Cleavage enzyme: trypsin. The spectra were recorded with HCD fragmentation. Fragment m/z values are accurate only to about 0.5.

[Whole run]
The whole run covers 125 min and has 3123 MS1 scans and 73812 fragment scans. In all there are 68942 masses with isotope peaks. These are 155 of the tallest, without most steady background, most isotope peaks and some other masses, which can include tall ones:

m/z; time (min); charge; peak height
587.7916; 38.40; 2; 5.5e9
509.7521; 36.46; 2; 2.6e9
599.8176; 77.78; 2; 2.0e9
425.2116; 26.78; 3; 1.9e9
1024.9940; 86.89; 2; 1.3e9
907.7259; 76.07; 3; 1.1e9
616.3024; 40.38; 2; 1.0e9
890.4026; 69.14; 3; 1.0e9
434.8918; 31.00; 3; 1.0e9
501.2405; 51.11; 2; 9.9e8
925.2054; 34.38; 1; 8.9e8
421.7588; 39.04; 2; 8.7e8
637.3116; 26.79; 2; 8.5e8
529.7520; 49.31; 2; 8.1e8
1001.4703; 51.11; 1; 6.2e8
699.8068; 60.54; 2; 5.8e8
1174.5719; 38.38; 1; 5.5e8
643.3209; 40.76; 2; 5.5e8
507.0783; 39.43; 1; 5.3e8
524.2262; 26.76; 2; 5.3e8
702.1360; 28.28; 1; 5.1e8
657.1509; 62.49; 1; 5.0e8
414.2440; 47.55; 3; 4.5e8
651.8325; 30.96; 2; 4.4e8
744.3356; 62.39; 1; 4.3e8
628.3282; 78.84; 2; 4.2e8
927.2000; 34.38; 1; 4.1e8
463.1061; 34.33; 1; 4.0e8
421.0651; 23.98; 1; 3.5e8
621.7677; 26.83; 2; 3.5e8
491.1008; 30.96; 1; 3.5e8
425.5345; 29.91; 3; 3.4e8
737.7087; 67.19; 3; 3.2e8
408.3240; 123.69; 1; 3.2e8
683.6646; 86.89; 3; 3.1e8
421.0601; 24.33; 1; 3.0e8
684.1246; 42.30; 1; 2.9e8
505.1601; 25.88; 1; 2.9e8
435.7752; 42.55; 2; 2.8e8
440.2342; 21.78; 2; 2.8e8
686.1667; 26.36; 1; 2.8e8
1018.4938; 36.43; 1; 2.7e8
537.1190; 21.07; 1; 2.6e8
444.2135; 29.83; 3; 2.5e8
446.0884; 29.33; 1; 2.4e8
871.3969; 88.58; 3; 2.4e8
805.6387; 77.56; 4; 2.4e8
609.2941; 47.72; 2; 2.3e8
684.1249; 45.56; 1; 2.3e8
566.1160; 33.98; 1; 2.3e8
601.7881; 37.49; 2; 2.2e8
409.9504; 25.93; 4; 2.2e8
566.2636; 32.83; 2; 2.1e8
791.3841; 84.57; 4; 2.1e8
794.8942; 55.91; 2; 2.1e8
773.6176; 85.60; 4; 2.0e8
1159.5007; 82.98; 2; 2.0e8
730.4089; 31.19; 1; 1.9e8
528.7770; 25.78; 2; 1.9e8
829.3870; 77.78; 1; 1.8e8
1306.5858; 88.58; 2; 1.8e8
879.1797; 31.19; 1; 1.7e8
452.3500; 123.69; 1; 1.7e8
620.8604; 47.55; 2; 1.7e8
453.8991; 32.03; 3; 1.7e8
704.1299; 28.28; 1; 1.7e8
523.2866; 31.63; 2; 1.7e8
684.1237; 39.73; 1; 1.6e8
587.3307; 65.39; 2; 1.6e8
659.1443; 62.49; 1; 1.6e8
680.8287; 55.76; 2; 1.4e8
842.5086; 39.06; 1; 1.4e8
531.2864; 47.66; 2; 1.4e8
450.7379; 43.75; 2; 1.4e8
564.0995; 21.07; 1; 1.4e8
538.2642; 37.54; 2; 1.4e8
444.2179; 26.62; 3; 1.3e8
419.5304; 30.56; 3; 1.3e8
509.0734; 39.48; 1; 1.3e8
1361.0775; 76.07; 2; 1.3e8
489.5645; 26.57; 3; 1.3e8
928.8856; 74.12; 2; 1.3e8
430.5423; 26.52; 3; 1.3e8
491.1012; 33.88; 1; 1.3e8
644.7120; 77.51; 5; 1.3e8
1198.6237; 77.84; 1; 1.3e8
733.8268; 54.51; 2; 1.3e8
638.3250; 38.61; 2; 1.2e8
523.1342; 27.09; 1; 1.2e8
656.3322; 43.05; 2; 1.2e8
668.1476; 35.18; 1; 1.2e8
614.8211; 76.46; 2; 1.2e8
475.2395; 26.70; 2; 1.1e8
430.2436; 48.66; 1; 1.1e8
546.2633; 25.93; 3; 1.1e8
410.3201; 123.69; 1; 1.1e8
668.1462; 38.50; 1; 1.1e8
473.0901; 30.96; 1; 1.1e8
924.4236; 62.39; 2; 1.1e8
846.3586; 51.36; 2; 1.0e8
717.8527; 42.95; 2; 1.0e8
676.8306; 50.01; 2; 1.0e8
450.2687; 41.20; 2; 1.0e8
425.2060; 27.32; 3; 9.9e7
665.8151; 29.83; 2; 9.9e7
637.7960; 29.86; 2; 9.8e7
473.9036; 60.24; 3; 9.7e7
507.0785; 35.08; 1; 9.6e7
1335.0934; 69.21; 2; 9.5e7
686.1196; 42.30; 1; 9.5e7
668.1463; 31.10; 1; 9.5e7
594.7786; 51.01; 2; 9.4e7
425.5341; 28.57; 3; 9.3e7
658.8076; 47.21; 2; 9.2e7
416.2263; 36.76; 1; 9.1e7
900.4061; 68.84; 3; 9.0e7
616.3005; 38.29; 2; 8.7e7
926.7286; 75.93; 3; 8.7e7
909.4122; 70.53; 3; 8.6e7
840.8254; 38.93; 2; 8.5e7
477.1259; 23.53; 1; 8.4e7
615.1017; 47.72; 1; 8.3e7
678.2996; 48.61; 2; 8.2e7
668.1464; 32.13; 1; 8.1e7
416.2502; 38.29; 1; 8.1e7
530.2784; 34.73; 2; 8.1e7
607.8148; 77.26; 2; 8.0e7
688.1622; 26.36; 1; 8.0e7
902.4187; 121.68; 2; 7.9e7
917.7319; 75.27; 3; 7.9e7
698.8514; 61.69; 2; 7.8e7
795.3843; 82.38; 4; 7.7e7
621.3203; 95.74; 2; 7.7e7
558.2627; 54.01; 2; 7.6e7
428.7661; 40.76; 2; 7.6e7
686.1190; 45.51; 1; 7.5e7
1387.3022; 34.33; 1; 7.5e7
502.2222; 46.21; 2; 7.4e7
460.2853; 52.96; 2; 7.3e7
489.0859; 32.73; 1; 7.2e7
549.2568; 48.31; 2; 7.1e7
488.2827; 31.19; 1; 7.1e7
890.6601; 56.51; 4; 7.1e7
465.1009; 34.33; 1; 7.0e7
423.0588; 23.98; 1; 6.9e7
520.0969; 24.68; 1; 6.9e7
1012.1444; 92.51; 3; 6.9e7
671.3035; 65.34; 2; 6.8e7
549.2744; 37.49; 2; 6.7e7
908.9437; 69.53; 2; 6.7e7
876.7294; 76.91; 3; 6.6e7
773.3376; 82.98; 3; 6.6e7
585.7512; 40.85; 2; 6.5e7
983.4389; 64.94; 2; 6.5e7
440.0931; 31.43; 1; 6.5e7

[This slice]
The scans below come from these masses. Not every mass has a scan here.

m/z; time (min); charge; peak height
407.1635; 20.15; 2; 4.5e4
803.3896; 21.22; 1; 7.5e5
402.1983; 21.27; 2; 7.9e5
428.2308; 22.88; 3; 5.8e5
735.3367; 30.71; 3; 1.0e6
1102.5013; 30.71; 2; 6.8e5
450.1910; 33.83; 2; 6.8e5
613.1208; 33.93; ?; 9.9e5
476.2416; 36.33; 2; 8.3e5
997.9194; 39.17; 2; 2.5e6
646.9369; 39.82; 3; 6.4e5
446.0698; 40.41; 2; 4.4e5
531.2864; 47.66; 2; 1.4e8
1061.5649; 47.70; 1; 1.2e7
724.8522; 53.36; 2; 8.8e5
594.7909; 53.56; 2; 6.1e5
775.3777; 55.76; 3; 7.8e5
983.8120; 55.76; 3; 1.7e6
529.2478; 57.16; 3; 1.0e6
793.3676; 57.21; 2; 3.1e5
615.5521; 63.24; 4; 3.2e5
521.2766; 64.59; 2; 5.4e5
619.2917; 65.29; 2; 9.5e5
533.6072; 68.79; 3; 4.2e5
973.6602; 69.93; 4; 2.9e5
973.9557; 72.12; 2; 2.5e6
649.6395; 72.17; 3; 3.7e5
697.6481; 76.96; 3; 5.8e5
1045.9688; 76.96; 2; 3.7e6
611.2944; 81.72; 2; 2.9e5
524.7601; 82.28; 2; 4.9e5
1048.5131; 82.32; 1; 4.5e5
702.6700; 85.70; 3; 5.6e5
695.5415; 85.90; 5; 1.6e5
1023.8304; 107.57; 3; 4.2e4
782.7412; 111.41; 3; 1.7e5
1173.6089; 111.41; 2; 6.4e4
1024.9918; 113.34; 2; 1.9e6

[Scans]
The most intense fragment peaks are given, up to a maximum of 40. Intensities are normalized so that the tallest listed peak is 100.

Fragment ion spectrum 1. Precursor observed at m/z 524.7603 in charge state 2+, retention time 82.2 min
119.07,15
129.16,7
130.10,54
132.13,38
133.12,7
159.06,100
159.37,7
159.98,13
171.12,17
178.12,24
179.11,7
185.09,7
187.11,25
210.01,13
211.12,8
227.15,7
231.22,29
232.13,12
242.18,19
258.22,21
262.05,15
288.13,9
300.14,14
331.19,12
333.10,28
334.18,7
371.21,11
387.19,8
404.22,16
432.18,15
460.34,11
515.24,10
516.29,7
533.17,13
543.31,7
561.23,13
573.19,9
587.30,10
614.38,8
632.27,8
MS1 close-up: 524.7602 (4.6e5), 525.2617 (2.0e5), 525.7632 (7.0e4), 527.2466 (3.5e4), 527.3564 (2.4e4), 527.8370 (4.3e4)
Best candidate: TC(+57.02)AVEAWVL (secure, 99%)
Interpreted peaks:
132.13	y1 +L
231.22	y2 +V
262.05	b2 +TC(+57.02)
333.10	b3 +A
432.18	b4 +V
561.23	b5 +E
632.27	b6 +A
543.31	b5-H2O
404.22	a4
159.06	imm(W)

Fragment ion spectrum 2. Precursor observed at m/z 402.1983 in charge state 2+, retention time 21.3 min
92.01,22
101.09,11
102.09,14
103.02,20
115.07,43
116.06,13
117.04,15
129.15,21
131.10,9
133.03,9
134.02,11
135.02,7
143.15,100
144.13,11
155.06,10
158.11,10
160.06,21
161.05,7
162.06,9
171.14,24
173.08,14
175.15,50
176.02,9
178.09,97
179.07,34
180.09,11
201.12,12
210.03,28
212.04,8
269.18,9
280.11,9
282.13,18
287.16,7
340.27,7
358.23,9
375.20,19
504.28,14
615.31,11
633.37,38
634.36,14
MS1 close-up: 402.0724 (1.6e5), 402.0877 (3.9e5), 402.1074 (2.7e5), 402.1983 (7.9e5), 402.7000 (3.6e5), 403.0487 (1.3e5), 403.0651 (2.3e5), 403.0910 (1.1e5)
Best candidate: AVEEAER (probable, 85%); alternatively something else (outside chance, 15%)
Interpreted peaks:
175.15	y1 +R
375.20	y3 +AE
504.28	y4 +E
633.37	y5 +E
171.14	b2 +AV
158.11	y1-NH3
287.16	y2-NH3
358.23	y3-NH3
615.31	y5-H2O
282.13	b3-H2O
143.15	a2
634.36	y5 M+1

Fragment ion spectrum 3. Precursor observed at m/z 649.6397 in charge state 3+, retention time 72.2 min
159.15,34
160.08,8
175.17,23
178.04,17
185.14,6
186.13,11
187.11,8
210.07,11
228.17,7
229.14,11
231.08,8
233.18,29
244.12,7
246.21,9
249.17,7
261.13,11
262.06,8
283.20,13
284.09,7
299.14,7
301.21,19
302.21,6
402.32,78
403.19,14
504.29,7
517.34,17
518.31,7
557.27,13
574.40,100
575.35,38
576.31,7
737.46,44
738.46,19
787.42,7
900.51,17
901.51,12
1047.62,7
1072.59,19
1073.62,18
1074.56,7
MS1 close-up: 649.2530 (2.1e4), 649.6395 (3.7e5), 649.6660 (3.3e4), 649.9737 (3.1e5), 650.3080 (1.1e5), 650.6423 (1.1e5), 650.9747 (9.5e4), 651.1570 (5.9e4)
Best candidate: LFWGGSVQGDYYGDGVAR (secure, 99%)
Interpreted peaks:
175.17	y1 +R
246.21	y2 +A
402.32	y4 +GV
517.34	y5 +D
574.40	y6 +G
737.46	y7 +Y
900.51	y8 +Y
1072.59	y10 +GD
261.13	b2 +LF
504.29	b4 +WG
1047.62	b10
228.17	y2-H2O
229.14	y2-NH3
557.27	y6-NH3
233.18	a2
159.15	imm(W)
403.19	y4 M+1
518.31	y5 M+1
575.35	y6 M+1
738.46	y7 M+1
901.51	y8 M+1

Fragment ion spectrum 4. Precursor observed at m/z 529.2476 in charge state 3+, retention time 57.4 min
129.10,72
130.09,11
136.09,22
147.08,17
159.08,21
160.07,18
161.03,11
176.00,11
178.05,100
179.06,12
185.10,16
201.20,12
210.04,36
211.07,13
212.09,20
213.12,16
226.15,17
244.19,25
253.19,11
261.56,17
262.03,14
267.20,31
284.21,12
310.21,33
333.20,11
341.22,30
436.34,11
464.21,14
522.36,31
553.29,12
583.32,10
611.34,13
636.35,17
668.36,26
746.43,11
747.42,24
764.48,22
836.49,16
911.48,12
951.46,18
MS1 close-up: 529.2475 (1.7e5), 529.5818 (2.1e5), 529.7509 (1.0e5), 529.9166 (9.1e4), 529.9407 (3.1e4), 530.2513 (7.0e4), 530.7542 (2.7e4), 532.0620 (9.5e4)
Best candidate: DPNHFGPADLPDKY (secure, 99%)
Interpreted peaks:
310.21	y2 +KY
522.36	y4 +PD
464.21	b4
611.34	b5 +F
668.36	b6 +G
836.49	b8 +PA
951.46	b9 +D
747.42	b7-H2O
185.10	a2
583.32	a5
136.09	imm(Y)

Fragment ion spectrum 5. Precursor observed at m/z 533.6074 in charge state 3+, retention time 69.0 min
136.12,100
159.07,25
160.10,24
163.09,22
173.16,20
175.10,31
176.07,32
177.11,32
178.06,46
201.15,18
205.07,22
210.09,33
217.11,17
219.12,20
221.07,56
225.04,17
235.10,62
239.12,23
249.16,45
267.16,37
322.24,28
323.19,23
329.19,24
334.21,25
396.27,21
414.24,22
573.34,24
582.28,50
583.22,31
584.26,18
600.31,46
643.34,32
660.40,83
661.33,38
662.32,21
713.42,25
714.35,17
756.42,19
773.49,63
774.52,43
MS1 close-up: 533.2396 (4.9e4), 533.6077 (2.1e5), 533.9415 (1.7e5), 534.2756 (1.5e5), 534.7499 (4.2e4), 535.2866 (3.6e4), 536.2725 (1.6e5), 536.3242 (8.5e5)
Best candidate: EHFADLLLSNHFR (secure, 99%)
Interpreted peaks:
175.10	y1 +R
322.24	y2 +F
573.34	y4 +NH
660.40	y5 +S
773.49	y6 +L
334.21	y8 3+ +LL
267.16	b2 +EH
414.24	b3 +F
600.31	b5 +AD
713.42	b6 +L
756.42	y6-NH3
249.16	b2-H2O
582.28	b5-H2O
239.12	a2
396.27	y10 3+ or b3-H2O
661.33	y5 M+1

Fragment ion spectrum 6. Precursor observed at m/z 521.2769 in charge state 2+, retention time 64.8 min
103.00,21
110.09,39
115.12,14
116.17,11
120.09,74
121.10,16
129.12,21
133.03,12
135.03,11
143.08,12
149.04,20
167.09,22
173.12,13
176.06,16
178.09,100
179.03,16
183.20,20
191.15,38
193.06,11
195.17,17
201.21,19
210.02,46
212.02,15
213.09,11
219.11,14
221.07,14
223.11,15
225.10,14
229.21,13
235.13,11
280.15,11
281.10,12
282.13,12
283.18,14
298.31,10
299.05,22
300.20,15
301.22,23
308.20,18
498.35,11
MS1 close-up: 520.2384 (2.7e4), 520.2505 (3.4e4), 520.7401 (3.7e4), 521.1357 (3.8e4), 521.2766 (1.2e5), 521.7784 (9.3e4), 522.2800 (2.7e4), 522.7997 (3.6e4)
Best candidate: LDIDSPPITA (favoured, 65%); alternatively something else (outside chance, 35%)
Interpreted peaks:
191.15	y2 +TA
498.35	y5 +PPI
229.21	b2 +LD
201.21	a2

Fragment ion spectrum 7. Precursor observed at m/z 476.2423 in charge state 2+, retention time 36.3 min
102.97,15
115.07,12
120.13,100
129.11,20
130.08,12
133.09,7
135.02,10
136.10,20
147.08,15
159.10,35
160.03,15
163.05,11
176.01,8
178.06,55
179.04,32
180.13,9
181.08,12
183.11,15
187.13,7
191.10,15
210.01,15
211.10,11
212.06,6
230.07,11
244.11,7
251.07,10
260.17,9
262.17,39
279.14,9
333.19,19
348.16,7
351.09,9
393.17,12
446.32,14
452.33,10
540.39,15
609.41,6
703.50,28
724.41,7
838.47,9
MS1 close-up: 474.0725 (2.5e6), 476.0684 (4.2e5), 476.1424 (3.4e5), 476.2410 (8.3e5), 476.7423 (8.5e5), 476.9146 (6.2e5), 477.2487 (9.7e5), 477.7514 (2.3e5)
Best candidate: QTFEGELK (favoured, 70%); alternatively ADGYVLEGK (outside chance, 10%); alternatively something else (outside chance, 20%)
More than one peptide fits the precursor and some of the fragments.
Interpreted peaks, taking the likeliest candidate:
147.08	y1 +K
260.17	y2 +L
446.32	y4 +GE
230.07	b2 +QT
129.11	y1-H2O
120.13	imm(F)

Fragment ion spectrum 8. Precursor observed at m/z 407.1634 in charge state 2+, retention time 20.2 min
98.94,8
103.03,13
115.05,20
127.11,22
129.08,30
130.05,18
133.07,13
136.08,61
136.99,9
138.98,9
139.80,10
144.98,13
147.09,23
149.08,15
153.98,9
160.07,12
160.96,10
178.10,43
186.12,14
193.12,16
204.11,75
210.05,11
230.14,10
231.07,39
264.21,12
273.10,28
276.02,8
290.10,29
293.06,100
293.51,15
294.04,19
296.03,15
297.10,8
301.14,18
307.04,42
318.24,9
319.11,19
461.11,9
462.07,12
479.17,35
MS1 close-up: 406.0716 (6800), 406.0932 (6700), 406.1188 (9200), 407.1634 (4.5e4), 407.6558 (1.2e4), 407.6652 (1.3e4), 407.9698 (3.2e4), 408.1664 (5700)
Best candidate: NGYC(+57.02)DGK (secure, 99%)
Interpreted peaks:
147.09	y1 +K
204.11	y2 +G
319.11	y3 +D
479.17	y4 +C(+57.02)
129.08	y1-H2O
186.12	y2-H2O
301.14	y3-H2O
153.98	b2-H2O
318.24	b3-NH3
307.04	a3
136.08	imm(Y)

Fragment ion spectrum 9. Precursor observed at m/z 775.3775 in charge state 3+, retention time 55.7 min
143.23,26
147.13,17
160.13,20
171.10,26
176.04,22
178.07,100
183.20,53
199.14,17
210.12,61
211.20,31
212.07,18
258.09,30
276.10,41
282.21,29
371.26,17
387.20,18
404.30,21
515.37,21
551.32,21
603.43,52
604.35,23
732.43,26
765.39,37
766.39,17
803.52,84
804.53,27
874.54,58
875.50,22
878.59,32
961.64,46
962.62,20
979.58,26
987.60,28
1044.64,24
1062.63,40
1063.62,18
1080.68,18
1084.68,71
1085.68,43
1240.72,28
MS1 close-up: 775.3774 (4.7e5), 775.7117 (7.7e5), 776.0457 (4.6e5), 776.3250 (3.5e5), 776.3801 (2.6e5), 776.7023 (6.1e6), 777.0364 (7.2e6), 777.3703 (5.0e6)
Best candidate: AVAGDHVDLTTC(+57.02)PLAAEAQQEK (secure, 99%)
Interpreted peaks:
147.13	y1 +K
404.30	y3 +QE
603.43	y5 +AQ
732.43	y6 +E
803.52	y7 +A
874.54	y8 +A
987.60	y9 +L
1084.68	y10 +P
171.10	b2 +AV
551.32	b6
765.39	b8 +VD
878.59	b9 +L
979.58	b10 +T
1080.68	b11 +T
1240.72	b12 +C(+57.02)
387.20	y3-NH3
515.37	y4-NH3
282.21	b4-NH3
1062.63	b11-H2O
143.23	a2
276.10	y2 or b6 2+
604.35	y5 M+1
766.39	b8 M+1
804.53	y7 M+1
875.50	y8 M+1
1063.62	b11-H2O M+1
1085.68	y10 M+1

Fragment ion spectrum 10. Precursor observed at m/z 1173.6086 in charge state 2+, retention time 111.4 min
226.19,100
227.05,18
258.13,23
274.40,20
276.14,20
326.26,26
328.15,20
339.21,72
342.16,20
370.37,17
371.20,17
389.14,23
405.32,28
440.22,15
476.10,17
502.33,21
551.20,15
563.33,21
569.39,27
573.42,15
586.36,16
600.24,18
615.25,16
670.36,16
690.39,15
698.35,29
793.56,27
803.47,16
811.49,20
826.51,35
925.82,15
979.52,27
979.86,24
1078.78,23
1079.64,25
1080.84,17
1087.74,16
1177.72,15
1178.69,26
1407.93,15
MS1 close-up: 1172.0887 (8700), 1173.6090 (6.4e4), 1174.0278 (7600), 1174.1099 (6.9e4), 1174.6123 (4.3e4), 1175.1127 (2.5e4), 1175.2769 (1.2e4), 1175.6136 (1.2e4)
Best candidate: PQITEEQLETVVADFSGLLEK (secure, 99%)
Interpreted peaks:
276.14	y2 +EK
389.14	y3 +L
502.33	y4 +L
793.56	y7 +FSG
979.52	y9 +AD
1078.78	y10 +V
1177.72	y11 +V
1407.93	y13 +ET
226.19	b2 +PQ
339.21	b3 +I
440.22	b4 +T
569.39	b5 +E
698.35	b6 +E
826.51	b7 +Q
258.13	y2-H2O
371.20	y3-H2O
551.20	b5-H2O
670.36	a6

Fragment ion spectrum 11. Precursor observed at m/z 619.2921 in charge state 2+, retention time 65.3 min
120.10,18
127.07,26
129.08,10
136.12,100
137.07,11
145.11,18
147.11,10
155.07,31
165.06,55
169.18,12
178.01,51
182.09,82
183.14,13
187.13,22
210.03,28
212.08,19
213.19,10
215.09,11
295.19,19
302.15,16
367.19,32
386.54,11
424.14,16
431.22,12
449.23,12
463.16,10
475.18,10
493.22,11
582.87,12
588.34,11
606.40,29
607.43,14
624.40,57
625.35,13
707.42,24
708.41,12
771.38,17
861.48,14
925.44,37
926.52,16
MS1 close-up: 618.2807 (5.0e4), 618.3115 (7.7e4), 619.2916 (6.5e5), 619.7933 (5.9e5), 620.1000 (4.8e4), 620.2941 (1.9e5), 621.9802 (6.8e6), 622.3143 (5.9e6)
Best candidate: GPGPDSLM(+15.99)ATLY (secure, 99%)
Interpreted peaks:
182.09	y1 +Y
295.19	y2 +L
155.07	b2 +GP
212.08	b3 +G
424.14	b5 +PD
624.40	b7 +SL
771.38	b8 +M(+15.99)
165.06	y1-NH3
449.23	y4-H2O
493.22	b6-H2O
925.44	b10-H2O
127.07	a2
136.12	imm(Y)
625.35	b7 M+1
926.52	b10-H2O M+1

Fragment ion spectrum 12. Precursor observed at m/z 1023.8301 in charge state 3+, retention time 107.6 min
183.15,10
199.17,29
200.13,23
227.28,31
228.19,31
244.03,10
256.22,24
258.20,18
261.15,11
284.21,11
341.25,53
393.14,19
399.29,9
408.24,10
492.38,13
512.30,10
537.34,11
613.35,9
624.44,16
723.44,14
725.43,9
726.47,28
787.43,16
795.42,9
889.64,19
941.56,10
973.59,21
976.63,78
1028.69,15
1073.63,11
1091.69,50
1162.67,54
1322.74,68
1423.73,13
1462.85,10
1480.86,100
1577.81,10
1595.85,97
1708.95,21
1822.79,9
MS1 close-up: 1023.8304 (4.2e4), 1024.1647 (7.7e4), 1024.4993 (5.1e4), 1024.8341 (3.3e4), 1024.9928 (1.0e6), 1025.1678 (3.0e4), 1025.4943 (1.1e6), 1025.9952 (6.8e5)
Best candidate: (+57.02)-LLGGLM(+15.99)EADVNEEGVQEALSFAVSEFNK (outside chance, 35%); alternatively something else (favoured, 65%)
Interpreted peaks:
261.15	y2 +NK
408.24	y3 +F
537.34	y4 +E
624.44	y5 +S
723.44	y6 +V
941.56	y8 +FA
1028.69	y9 +S
284.21	b2 +(+57.02)-LL
341.25	b3 +G
787.43	b7
973.59	b9 +AD
1322.74	b25-H2O 2+
256.22	a2 or b5 2+

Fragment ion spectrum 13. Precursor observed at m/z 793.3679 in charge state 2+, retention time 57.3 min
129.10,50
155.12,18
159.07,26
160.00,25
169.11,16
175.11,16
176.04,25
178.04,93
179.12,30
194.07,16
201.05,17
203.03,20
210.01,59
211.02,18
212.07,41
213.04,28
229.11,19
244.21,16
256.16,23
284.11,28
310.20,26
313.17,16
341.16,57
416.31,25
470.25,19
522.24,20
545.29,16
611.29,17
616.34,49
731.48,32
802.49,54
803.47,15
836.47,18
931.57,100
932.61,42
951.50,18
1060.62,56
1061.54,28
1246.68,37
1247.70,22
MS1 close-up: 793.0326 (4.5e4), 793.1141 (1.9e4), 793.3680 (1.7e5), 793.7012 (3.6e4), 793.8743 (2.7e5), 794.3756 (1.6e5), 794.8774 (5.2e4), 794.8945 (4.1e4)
The same neutral mass as scan 4, at another charge and at about the same time. The peaks in common include scan 4's b5, b8, b9, y2 and y4.
Best candidate: DPNHFGPADLPDKY (probable, 90%)
Interpreted peaks:
310.20	y2 +KY
522.24	y4 +PD
611.29	b5
836.47	b8 +GPA
951.50	b9 +D

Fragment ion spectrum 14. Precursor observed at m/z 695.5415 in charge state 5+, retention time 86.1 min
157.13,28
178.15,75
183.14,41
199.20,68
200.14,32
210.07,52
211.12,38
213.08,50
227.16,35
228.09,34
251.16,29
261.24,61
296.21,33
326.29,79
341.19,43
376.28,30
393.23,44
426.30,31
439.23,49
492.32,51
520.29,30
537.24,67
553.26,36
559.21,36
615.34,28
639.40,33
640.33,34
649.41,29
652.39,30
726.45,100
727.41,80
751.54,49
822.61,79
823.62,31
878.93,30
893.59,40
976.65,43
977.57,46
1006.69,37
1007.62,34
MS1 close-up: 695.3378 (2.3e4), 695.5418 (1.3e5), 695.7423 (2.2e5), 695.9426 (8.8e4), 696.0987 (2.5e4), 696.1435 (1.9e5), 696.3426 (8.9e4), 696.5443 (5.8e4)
Best candidate: IPLDPIAGYKEPAC(+57.02)DDPDTEQAALAAVDYINK (probable, 90%)
Interpreted peaks:
261.24	y2 +NK
537.24	y4 +YI
652.39	y5 +D
751.54	y6 +V
376.28	y6 2+
822.61	y7 +A
893.59	y8 +A
1006.69	y9 +L
439.23	b4
649.41	b6 +PI
183.14	a2
296.21	a3
823.62	y7 M+1

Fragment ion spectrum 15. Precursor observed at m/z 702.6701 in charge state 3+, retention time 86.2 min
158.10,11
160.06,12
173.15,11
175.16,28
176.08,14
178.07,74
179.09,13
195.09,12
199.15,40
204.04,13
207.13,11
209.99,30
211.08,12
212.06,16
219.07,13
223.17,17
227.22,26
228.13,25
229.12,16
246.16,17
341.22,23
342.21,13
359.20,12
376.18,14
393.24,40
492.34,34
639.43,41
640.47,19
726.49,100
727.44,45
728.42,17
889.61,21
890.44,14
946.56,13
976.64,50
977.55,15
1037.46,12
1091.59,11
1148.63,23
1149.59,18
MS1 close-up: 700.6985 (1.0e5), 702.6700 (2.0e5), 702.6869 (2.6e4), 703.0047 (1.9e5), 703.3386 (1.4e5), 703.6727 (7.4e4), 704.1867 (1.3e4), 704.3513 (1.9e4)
Best candidate: LLNLD(+57.02)GTC(+57.02)ADSYSFVFAR (uncertain, 40%); alternatively LLNLDGTC(+57.02)AD(+57.02)SYSFVFAR (outside chance, 30%); alternatively something else (outside chance, 30%)
The doubt is over which residue is modified.
Interpreted peaks, taking the likeliest candidate:
175.16	y1 +R
246.16	y2 +A
393.24	y3 +F
492.34	y4 +V
639.43	y5 +F
726.49	y6 +S
889.61	y7 +Y
976.64	y8 +S
1091.59	y9 +D
227.22	b2 +LL
341.22	b3 +N
158.10	y1-NH3
376.18	y3-NH3
199.15	a2
640.47	y5 M+1
727.44	y6 M+1
890.44	y7 M+1
977.55	y8 M+1

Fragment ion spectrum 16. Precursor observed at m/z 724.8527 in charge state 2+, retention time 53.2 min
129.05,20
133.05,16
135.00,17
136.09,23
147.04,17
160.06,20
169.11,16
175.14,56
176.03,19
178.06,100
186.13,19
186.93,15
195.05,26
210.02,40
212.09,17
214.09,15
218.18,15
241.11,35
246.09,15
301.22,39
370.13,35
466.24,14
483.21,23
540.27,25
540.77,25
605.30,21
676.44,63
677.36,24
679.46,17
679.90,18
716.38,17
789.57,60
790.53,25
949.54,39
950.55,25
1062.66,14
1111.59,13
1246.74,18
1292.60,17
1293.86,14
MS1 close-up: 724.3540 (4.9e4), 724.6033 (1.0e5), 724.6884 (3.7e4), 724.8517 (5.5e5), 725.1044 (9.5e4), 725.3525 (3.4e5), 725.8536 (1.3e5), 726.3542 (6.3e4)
Best candidate: (-17.03)-QEELC(+57.02)LARQYR (secure, 99%)
Interpreted peaks:
175.14	y1 +R
540.27	y8 2+
241.11	b2 +(-17.03)-QE
370.13	b3 +E
483.21	b4 +L
1111.59	b9
1062.66	y8-NH3
466.24	y3 or b4-NH3
605.30	y4-NH3 or y9 2+
136.09	imm(Y)

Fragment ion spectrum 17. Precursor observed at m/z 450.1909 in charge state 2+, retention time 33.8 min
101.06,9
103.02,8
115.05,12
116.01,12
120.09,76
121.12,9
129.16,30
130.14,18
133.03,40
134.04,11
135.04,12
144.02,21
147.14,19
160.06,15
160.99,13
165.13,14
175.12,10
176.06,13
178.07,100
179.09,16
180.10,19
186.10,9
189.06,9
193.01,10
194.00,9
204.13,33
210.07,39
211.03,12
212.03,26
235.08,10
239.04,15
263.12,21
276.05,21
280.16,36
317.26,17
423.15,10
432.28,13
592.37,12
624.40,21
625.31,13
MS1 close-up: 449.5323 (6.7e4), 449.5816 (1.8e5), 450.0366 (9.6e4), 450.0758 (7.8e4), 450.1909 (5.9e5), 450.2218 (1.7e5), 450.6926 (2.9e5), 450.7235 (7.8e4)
Best candidate: C(+57.02)FC(+57.02)DLGK (secure, 99%)
Interpreted peaks:
147.14	y1 +K
204.13	y2 +G
317.26	y3 +L
432.28	y4 +D
592.37	y5 +C(+57.02)
129.16	y1-H2O
186.10	y2-H2O
133.03	a1
280.16	a2
120.09	imm(F)

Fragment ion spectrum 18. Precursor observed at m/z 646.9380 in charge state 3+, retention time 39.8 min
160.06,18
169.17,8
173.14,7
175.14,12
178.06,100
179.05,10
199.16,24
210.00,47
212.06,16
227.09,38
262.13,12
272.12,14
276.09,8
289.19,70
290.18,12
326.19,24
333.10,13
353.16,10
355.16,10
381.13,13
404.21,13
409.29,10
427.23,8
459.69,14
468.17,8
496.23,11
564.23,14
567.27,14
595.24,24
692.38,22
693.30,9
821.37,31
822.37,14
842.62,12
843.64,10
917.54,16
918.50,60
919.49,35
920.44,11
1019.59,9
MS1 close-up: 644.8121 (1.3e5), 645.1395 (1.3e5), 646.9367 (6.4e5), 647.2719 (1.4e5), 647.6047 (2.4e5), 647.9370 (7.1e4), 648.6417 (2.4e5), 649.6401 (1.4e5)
Best candidate: VDC(+57.02)GYPEVTPEQC(+57.02)N(+0.98)NR (probable, 90%); alternatively VDC(+57.02)GYPEVTPEQC(+57.02)NN(+0.98)R (outside chance, 5%)
The doubt is over which residue is modified.
Interpreted peaks, taking the likeliest candidate:
175.14	y1 +R
289.19	y2 +N
404.21	y3 +N(+0.98)
564.23	y4 +C(+57.02)
918.50	y7 +PEQ
459.69	y7 2+
1019.59	y8 +T
595.24	b5
272.12	y2-NH3
567.27	a5
692.38	y5 or b6
821.37	y6 or b7
919.49	y7 M+1

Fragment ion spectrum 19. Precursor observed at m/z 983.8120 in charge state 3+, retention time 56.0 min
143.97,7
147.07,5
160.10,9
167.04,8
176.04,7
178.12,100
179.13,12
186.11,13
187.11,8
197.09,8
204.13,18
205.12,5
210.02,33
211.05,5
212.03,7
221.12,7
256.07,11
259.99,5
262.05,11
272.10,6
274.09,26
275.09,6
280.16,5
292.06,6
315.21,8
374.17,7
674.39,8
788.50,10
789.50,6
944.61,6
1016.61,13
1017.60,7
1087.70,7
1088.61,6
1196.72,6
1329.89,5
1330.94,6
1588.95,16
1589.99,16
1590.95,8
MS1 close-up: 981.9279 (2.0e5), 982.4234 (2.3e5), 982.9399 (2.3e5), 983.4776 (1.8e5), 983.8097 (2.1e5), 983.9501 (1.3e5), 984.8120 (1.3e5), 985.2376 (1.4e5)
Best candidate: ADSEPLELGGPGAGPEQEEQSAGQKRPSK (uncertain, 60%); alternatively something else (uncertain, 40%)
Interpreted peaks:
147.07	y1 +K
274.09	b3 +ADS
1329.89	y26-H2O 2+
256.07	b3-H2O

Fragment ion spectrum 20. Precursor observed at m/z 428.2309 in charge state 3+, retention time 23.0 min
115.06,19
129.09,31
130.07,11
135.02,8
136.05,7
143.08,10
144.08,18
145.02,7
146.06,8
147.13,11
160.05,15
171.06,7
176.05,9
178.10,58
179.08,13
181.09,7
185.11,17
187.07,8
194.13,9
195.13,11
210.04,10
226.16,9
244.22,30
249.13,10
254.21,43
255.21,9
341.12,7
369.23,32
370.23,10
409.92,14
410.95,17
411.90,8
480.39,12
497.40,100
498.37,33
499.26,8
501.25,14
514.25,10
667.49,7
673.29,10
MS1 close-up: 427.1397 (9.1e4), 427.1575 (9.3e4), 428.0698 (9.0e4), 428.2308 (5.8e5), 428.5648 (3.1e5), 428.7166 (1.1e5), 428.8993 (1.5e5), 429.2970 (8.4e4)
Best candidate: KEGGEDGIPRPK (secure, 99%)
Interpreted peaks:
147.13	y1 +K
244.22	y2 +P
497.40	y4 +PR
249.13	y4 2+
667.49	y6 +GI
187.07	b4 2+
501.25	b5 +E
673.29	b7 +DG
129.09	y1-H2O
226.16	y2-H2O
498.37	y4 M+1

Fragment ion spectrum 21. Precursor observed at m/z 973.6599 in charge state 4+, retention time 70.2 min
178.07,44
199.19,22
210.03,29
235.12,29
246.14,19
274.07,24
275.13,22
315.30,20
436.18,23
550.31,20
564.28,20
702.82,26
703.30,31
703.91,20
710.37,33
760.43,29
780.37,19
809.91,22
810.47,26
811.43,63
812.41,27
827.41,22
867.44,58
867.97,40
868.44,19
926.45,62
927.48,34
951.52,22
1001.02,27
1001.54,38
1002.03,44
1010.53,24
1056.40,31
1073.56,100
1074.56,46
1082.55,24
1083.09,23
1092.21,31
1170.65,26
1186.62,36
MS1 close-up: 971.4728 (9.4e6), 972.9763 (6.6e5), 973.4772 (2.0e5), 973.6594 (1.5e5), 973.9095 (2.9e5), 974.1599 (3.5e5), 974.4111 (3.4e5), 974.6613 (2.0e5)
Best candidate: LTDPHGPFAQC(+57.02)HSAVDPSTYYSNC(+57.02)LFDTC(+57.02)NC(+57.02)EK (probable, 90%)
Interpreted peaks:
436.18	y3 +C(+57.02)EK
550.31	y4 +N
710.37	y5 +C(+57.02)
811.43	y6 +T
926.45	y7 +D
1073.56	y8 +F
1186.62	y9 +L
564.28	b5
760.43	b14 2+
809.91	b15 2+ +V
867.44	b16 2+ +D
1001.02	b19-H2O 2+
1082.55	b20-H2O 2+
812.41	y6 M+1
927.48	y7 M+1
1074.56	y8 M+1

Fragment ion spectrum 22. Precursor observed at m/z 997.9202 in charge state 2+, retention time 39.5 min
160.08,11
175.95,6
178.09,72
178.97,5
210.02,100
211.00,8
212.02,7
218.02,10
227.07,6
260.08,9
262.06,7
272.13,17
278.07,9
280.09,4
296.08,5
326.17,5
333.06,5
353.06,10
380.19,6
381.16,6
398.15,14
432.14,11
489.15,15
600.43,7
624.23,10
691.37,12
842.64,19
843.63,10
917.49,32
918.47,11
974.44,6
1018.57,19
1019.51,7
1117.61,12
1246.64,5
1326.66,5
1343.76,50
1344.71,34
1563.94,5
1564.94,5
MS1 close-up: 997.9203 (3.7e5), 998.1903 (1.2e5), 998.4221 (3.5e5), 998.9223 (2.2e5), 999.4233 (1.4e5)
Best candidate: (+57.02)-VDC(+57.02)GYPEVTPEQC(+57.02)NNR (favoured, 70%); alternatively VD(+57.02)C(+57.02)GYPEVTPEQC(+57.02)NNR (outside chance, 5%); alternatively something else (outside chance, 25%)
The doubt is over which residue is modified.
Interpreted peaks, taking the likeliest candidate:
691.37	y5
917.49	y7 +PE
1018.57	y8 +T
1117.61	y9 +V
1246.64	y10 +E
1343.76	y11 +P
1563.94	y13 +GY
272.13	b2 +(+57.02)-VD
432.14	b3 +C(+57.02)
489.15	b4 +G
1326.66	y11-NH3
624.23	a5 or y10 2+
918.47	y7 M+1
1019.51	y8 M+1
1344.71	y11 M+1
1564.94	y13 M+1

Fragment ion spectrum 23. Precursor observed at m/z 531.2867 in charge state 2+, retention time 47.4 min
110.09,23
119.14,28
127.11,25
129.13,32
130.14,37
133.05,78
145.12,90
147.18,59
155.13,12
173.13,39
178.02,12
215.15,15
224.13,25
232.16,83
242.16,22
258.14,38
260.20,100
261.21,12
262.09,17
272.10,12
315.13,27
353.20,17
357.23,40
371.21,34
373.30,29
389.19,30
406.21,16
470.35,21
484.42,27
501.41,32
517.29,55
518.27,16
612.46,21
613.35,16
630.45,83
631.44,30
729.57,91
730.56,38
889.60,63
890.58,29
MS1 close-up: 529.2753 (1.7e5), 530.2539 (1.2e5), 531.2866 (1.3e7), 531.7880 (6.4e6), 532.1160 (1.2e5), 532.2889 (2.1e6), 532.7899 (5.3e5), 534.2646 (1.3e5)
Best candidate: ATC(+57.02)VEQILK (secure, 99%)
Interpreted peaks:
147.18	y1 +K
260.20	y2 +L
373.30	y3 +I
501.41	y4 +Q
630.45	y5 +E
729.57	y6 +V
889.60	y7 +C(+57.02)
173.13	b2 +AT
129.13	y1-H2O
242.16	y2-H2O
484.42	y4-NH3
612.46	y5-H2O
155.13	b2-H2O
315.13	b3-H2O
145.12	a2
631.44	y5 M+1
730.56	y6 M+1
890.58	y7 M+1

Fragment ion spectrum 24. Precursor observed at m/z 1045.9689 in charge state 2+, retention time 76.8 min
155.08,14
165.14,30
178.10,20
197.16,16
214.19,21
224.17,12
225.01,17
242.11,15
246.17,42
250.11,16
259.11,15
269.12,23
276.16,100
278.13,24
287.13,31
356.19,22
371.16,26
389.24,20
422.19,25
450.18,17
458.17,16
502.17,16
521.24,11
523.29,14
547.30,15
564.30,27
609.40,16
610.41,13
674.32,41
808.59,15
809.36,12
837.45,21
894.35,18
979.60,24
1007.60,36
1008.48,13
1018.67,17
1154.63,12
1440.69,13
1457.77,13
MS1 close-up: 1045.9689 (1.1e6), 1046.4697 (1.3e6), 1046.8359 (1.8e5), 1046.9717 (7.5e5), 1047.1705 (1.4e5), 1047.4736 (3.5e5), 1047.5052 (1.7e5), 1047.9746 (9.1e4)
Best candidate: ATNYNPGSESTDYGIFQIN (probable, 90%)
Interpreted peaks:
246.17	y2 +IN
521.24	y4 +FQ
287.13	b3 +ATN
450.18	b4 +Y
564.30	b5 +N
1457.77	b14
356.19	y3-H2O
674.32	y6-NH3
837.45	y7-NH3
155.08	b2-H2O
269.12	b3-H2O
547.30	b5-NH3
1440.69	b14-NH3
259.11	a3
422.19	a4

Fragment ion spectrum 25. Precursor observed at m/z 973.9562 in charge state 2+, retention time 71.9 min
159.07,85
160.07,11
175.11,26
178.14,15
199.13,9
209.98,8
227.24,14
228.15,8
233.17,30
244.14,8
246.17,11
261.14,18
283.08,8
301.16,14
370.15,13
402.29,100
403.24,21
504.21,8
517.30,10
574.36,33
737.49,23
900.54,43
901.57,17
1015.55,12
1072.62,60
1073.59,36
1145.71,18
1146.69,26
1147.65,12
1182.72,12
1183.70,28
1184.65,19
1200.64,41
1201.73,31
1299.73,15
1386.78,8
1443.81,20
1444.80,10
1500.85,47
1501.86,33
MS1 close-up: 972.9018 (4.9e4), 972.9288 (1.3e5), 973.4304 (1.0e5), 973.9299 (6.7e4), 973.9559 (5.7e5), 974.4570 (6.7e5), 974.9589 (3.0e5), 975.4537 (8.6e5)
The same neutral mass as scan 3, at another charge and at about the same time. Shared peaks include that scan's y1, y2, y4, y5, y6, y7, y8 and y10.
Best candidate: LFWGGSVQGDYYGDGVAR (secure, 99%)
Interpreted peaks:
175.11	y1 +R
246.17	y2 +A
402.29	y4 +GV
517.30	y5 +D
574.36	y6 +G
737.49	y7 +Y
900.54	y8 +Y
1015.55	y9 +D
1072.62	y10 +G
1200.64	y11 +Q
1299.73	y12 +V
1386.78	y13 +S
1443.81	y14 +G
1500.85	y15 +G
261.14	b2 +LF
1183.70	y11-NH3
233.17	a2
159.07	imm(W)
403.24	y4 M+1
901.57	y8 M+1
1073.59	y10 M+1
1184.65	y11-NH3 M+1
1201.73	y11 M+1
1444.80	y14 M+1
1501.86	y15 M+1

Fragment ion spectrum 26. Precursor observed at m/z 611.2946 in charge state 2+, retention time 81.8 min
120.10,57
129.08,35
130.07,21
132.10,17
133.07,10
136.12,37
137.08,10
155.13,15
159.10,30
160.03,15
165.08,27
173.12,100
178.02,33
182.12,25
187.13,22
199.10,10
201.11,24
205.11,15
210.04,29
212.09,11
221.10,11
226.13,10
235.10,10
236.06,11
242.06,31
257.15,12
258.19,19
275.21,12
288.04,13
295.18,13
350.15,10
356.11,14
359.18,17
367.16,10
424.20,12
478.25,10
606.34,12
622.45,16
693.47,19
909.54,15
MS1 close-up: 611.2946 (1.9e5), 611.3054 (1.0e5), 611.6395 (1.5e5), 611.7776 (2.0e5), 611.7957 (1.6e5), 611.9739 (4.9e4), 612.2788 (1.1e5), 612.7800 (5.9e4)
Against scan 11, the neutral mass is about 16.00 Da lighter. The peaks in common include scan 11's b2, b3, b5, y1 and y2.
Best candidate: GPGPDSLMATLY (probable, 90%)
Interpreted peaks:
182.12	y1 +Y
295.18	y2 +L
155.13	b2 +GP
212.09	b3 +G
424.20	b5 +PD
693.47	y6-H2O
606.34	b7-H2O
909.54	b10-H2O
136.12	imm(Y)

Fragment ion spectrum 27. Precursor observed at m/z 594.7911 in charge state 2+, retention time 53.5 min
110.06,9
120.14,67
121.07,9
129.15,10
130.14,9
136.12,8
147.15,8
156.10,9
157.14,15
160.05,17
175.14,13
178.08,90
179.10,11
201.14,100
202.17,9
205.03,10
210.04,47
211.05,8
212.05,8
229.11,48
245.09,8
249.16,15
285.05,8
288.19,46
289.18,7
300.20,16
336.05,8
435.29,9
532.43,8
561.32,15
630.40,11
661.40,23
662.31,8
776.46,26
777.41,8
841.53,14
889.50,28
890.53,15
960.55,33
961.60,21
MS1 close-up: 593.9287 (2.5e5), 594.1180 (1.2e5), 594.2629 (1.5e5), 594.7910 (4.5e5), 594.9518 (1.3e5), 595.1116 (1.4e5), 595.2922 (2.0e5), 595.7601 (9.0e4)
Best candidate: DIALDEEDLR (secure, 99%)
Interpreted peaks:
175.14	y1 +R
288.19	y2 +L
532.43	y4 +ED
661.40	y5 +E
776.46	y6 +D
889.50	y7 +L
960.55	y8 +A
229.11	b2 +DI
300.20	b3 +A
157.14	y1-H2O
201.14	a2
662.31	y5 M+1
777.41	y6 M+1
890.53	y7 M+1
961.60	y8 M+1

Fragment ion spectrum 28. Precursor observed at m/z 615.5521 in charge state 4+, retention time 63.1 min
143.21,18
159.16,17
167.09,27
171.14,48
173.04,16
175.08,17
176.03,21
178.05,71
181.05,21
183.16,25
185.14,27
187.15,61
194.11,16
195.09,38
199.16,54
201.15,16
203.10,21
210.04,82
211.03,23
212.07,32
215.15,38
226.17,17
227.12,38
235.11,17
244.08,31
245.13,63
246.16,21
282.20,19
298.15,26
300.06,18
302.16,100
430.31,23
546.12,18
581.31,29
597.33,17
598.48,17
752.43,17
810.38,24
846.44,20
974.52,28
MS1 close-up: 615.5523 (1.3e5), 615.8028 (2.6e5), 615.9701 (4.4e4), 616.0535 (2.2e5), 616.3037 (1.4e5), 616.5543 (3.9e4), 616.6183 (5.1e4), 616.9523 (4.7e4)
Best candidate: LPTTLELGHC(+57.02)IIHAENDDKPEG (probable, 90%)
Interpreted peaks:
302.16	y3 +PEG
430.31	y4 +K
974.52	y9
846.44	y15 2+
183.16	a2

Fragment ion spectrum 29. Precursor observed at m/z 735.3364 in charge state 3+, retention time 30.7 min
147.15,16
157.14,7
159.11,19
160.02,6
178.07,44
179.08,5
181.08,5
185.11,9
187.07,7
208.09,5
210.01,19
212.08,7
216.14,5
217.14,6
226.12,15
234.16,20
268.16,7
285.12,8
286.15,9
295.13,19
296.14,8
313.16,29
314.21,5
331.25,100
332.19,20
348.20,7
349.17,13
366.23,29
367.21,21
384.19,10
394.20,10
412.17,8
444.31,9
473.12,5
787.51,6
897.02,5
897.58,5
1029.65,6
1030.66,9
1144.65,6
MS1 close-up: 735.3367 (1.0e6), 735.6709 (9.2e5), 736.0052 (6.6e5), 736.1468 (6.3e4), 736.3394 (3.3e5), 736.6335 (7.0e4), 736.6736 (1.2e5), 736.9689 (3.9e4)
Best candidate: (-17.03)-QNSVSSEETDDNKQNTLPSK (secure, 99%)
Interpreted peaks:
147.15	y1 +K
234.16	y2 +S
331.25	y3 +P
444.31	y4 +L
787.51	y7 +QNT
1029.65	y9 +NK
1144.65	y10 +D
897.02	y16 2+
226.12	b2 +(-17.03)-QN
313.16	b3 +S
412.17	b4 +V
216.14	y2-H2O
217.14	y2-NH3
897.58	y8-H2O
208.09	b2-H2O
295.13	b3-H2O
394.20	b4-H2O
285.12	a3
384.19	a4

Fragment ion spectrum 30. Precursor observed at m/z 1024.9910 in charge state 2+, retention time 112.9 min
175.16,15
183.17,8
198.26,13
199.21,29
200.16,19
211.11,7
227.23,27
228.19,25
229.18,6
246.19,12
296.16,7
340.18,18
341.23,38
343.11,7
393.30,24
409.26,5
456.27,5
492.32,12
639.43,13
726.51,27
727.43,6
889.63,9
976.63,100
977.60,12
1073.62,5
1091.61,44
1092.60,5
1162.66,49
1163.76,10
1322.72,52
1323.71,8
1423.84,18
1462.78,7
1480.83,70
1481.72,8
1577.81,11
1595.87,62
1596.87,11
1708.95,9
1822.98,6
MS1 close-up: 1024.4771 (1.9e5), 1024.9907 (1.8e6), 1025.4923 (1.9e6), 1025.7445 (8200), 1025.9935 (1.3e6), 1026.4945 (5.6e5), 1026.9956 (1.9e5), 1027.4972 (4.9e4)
Best candidate: LLNLDGTC(+57.02)ADSYSFVFAR (secure, 99%)
Interpreted peaks:
175.16	y1 +R
246.19	y2 +A
393.30	y3 +F
492.32	y4 +V
639.43	y5 +F
726.51	y6 +S
889.63	y7 +Y
976.63	y8 +S
1091.61	y9 +D
1162.66	y10 +A
1322.72	y11 +C(+57.02)
1423.84	y12 +T
1480.83	y13 +G
1595.87	y14 +D
1708.95	y15 +L
1822.98	y16 +N
227.23	b2 +LL
341.23	b3 +N
1462.78	y13-H2O
1577.81	y14-H2O
199.21	a2
977.60	y8 M+1
1092.60	y9 M+1
1163.76	y10 M+1
1481.72	y13 M+1
1596.87	y14 M+1

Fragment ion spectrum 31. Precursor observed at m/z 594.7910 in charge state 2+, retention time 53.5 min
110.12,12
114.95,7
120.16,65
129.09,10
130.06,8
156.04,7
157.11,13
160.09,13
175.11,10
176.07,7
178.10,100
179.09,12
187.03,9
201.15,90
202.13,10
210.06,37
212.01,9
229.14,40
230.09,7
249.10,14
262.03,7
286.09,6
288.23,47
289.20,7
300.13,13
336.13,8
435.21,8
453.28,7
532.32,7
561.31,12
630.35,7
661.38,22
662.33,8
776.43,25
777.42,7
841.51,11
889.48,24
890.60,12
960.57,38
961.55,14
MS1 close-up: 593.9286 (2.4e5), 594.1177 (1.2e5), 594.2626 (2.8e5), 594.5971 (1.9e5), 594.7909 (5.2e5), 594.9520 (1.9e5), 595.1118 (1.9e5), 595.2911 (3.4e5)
Same precursor as scan 27 and at about the same time. The peaks in common include that scan's b3, y1, y2, y4, y5, y6, y7 and y8.
Best candidate: DIALDEEDLR (secure, 99%)
Interpreted peaks:
175.11	y1 +R
288.23	y2 +L
532.32	y4 +ED
661.38	y5 +E
776.43	y6 +D
889.48	y7 +L
960.57	y8 +A
229.14	b2 +DI
300.13	b3 +A
157.11	y1-H2O
201.15	a2
662.33	y5 M+1
777.42	y6 M+1
890.60	y7 M+1
961.55	y8 M+1

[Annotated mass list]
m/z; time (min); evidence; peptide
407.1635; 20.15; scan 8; NGYC(+57.02)DGK
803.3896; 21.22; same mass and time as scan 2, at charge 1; AVEEAER
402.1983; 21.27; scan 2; AVEEAER
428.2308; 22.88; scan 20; KEGGEDGIPRPK
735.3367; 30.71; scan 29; (-17.03)-QNSVSSEETDDNKQNTLPSK
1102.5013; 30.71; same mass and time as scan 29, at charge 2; (-17.03)-QNSVSSEETDDNKQNTLPSK
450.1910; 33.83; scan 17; C(+57.02)FC(+57.02)DLGK
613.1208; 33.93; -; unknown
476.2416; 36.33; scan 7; QTFEGELK (uncertain)
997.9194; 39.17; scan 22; (+57.02)-VDC(+57.02)GYPEVTPEQC(+57.02)NNR (uncertain)
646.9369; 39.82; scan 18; VDC(+57.02)GYPEVTPEQC(+57.02)N(+0.98)NR (site uncertain)
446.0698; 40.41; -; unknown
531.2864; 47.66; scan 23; ATC(+57.02)VEQILK
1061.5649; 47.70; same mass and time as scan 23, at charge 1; ATC(+57.02)VEQILK
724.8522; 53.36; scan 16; (-17.03)-QEELC(+57.02)LARQYR
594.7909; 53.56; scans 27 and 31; DIALDEEDLR
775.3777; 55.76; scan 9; AVAGDHVDLTTC(+57.02)PLAAEAQQEK
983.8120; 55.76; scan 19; ADSEPLELGGPGAGPEQEEQSAGQKRPSK (uncertain)
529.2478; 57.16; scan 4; DPNHFGPADLPDKY
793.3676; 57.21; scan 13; DPNHFGPADLPDKY
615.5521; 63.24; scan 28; LPTTLELGHC(+57.02)IIHAENDDKPEG
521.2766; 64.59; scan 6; LDIDSPPITA (uncertain)
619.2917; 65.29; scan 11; GPGPDSLM(+15.99)ATLY
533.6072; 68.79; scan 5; EHFADLLLSNHFR
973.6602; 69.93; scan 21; LTDPHGPFAQC(+57.02)HSAVDPSTYYSNC(+57.02)LFDTC(+57.02)NC(+57.02)EK
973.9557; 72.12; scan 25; LFWGGSVQGDYYGDGVAR
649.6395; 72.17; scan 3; LFWGGSVQGDYYGDGVAR
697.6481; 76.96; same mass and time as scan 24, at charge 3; ATNYNPGSESTDYGIFQIN
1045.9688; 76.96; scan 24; ATNYNPGSESTDYGIFQIN
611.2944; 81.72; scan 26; GPGPDSLMATLY
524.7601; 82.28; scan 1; TC(+57.02)AVEAWVL
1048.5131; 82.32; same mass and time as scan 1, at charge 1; TC(+57.02)AVEAWVL
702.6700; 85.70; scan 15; LLNLD(+57.02)GTC(+57.02)ADSYSFVFAR (only a guess)
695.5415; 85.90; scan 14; IPLDPIAGYKEPAC(+57.02)DDPDTEQAALAAVDYINK
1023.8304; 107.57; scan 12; (+57.02)-LLGGLM(+15.99)EADVNEEGVQEALSFAVSEFNK (only a guess)
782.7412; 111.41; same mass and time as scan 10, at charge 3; PQITEEQLETVVADFSGLLEK
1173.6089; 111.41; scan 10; PQITEEQLETVVADFSGLLEK
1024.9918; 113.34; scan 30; LLNLDGTC(+57.02)ADSYSFVFAR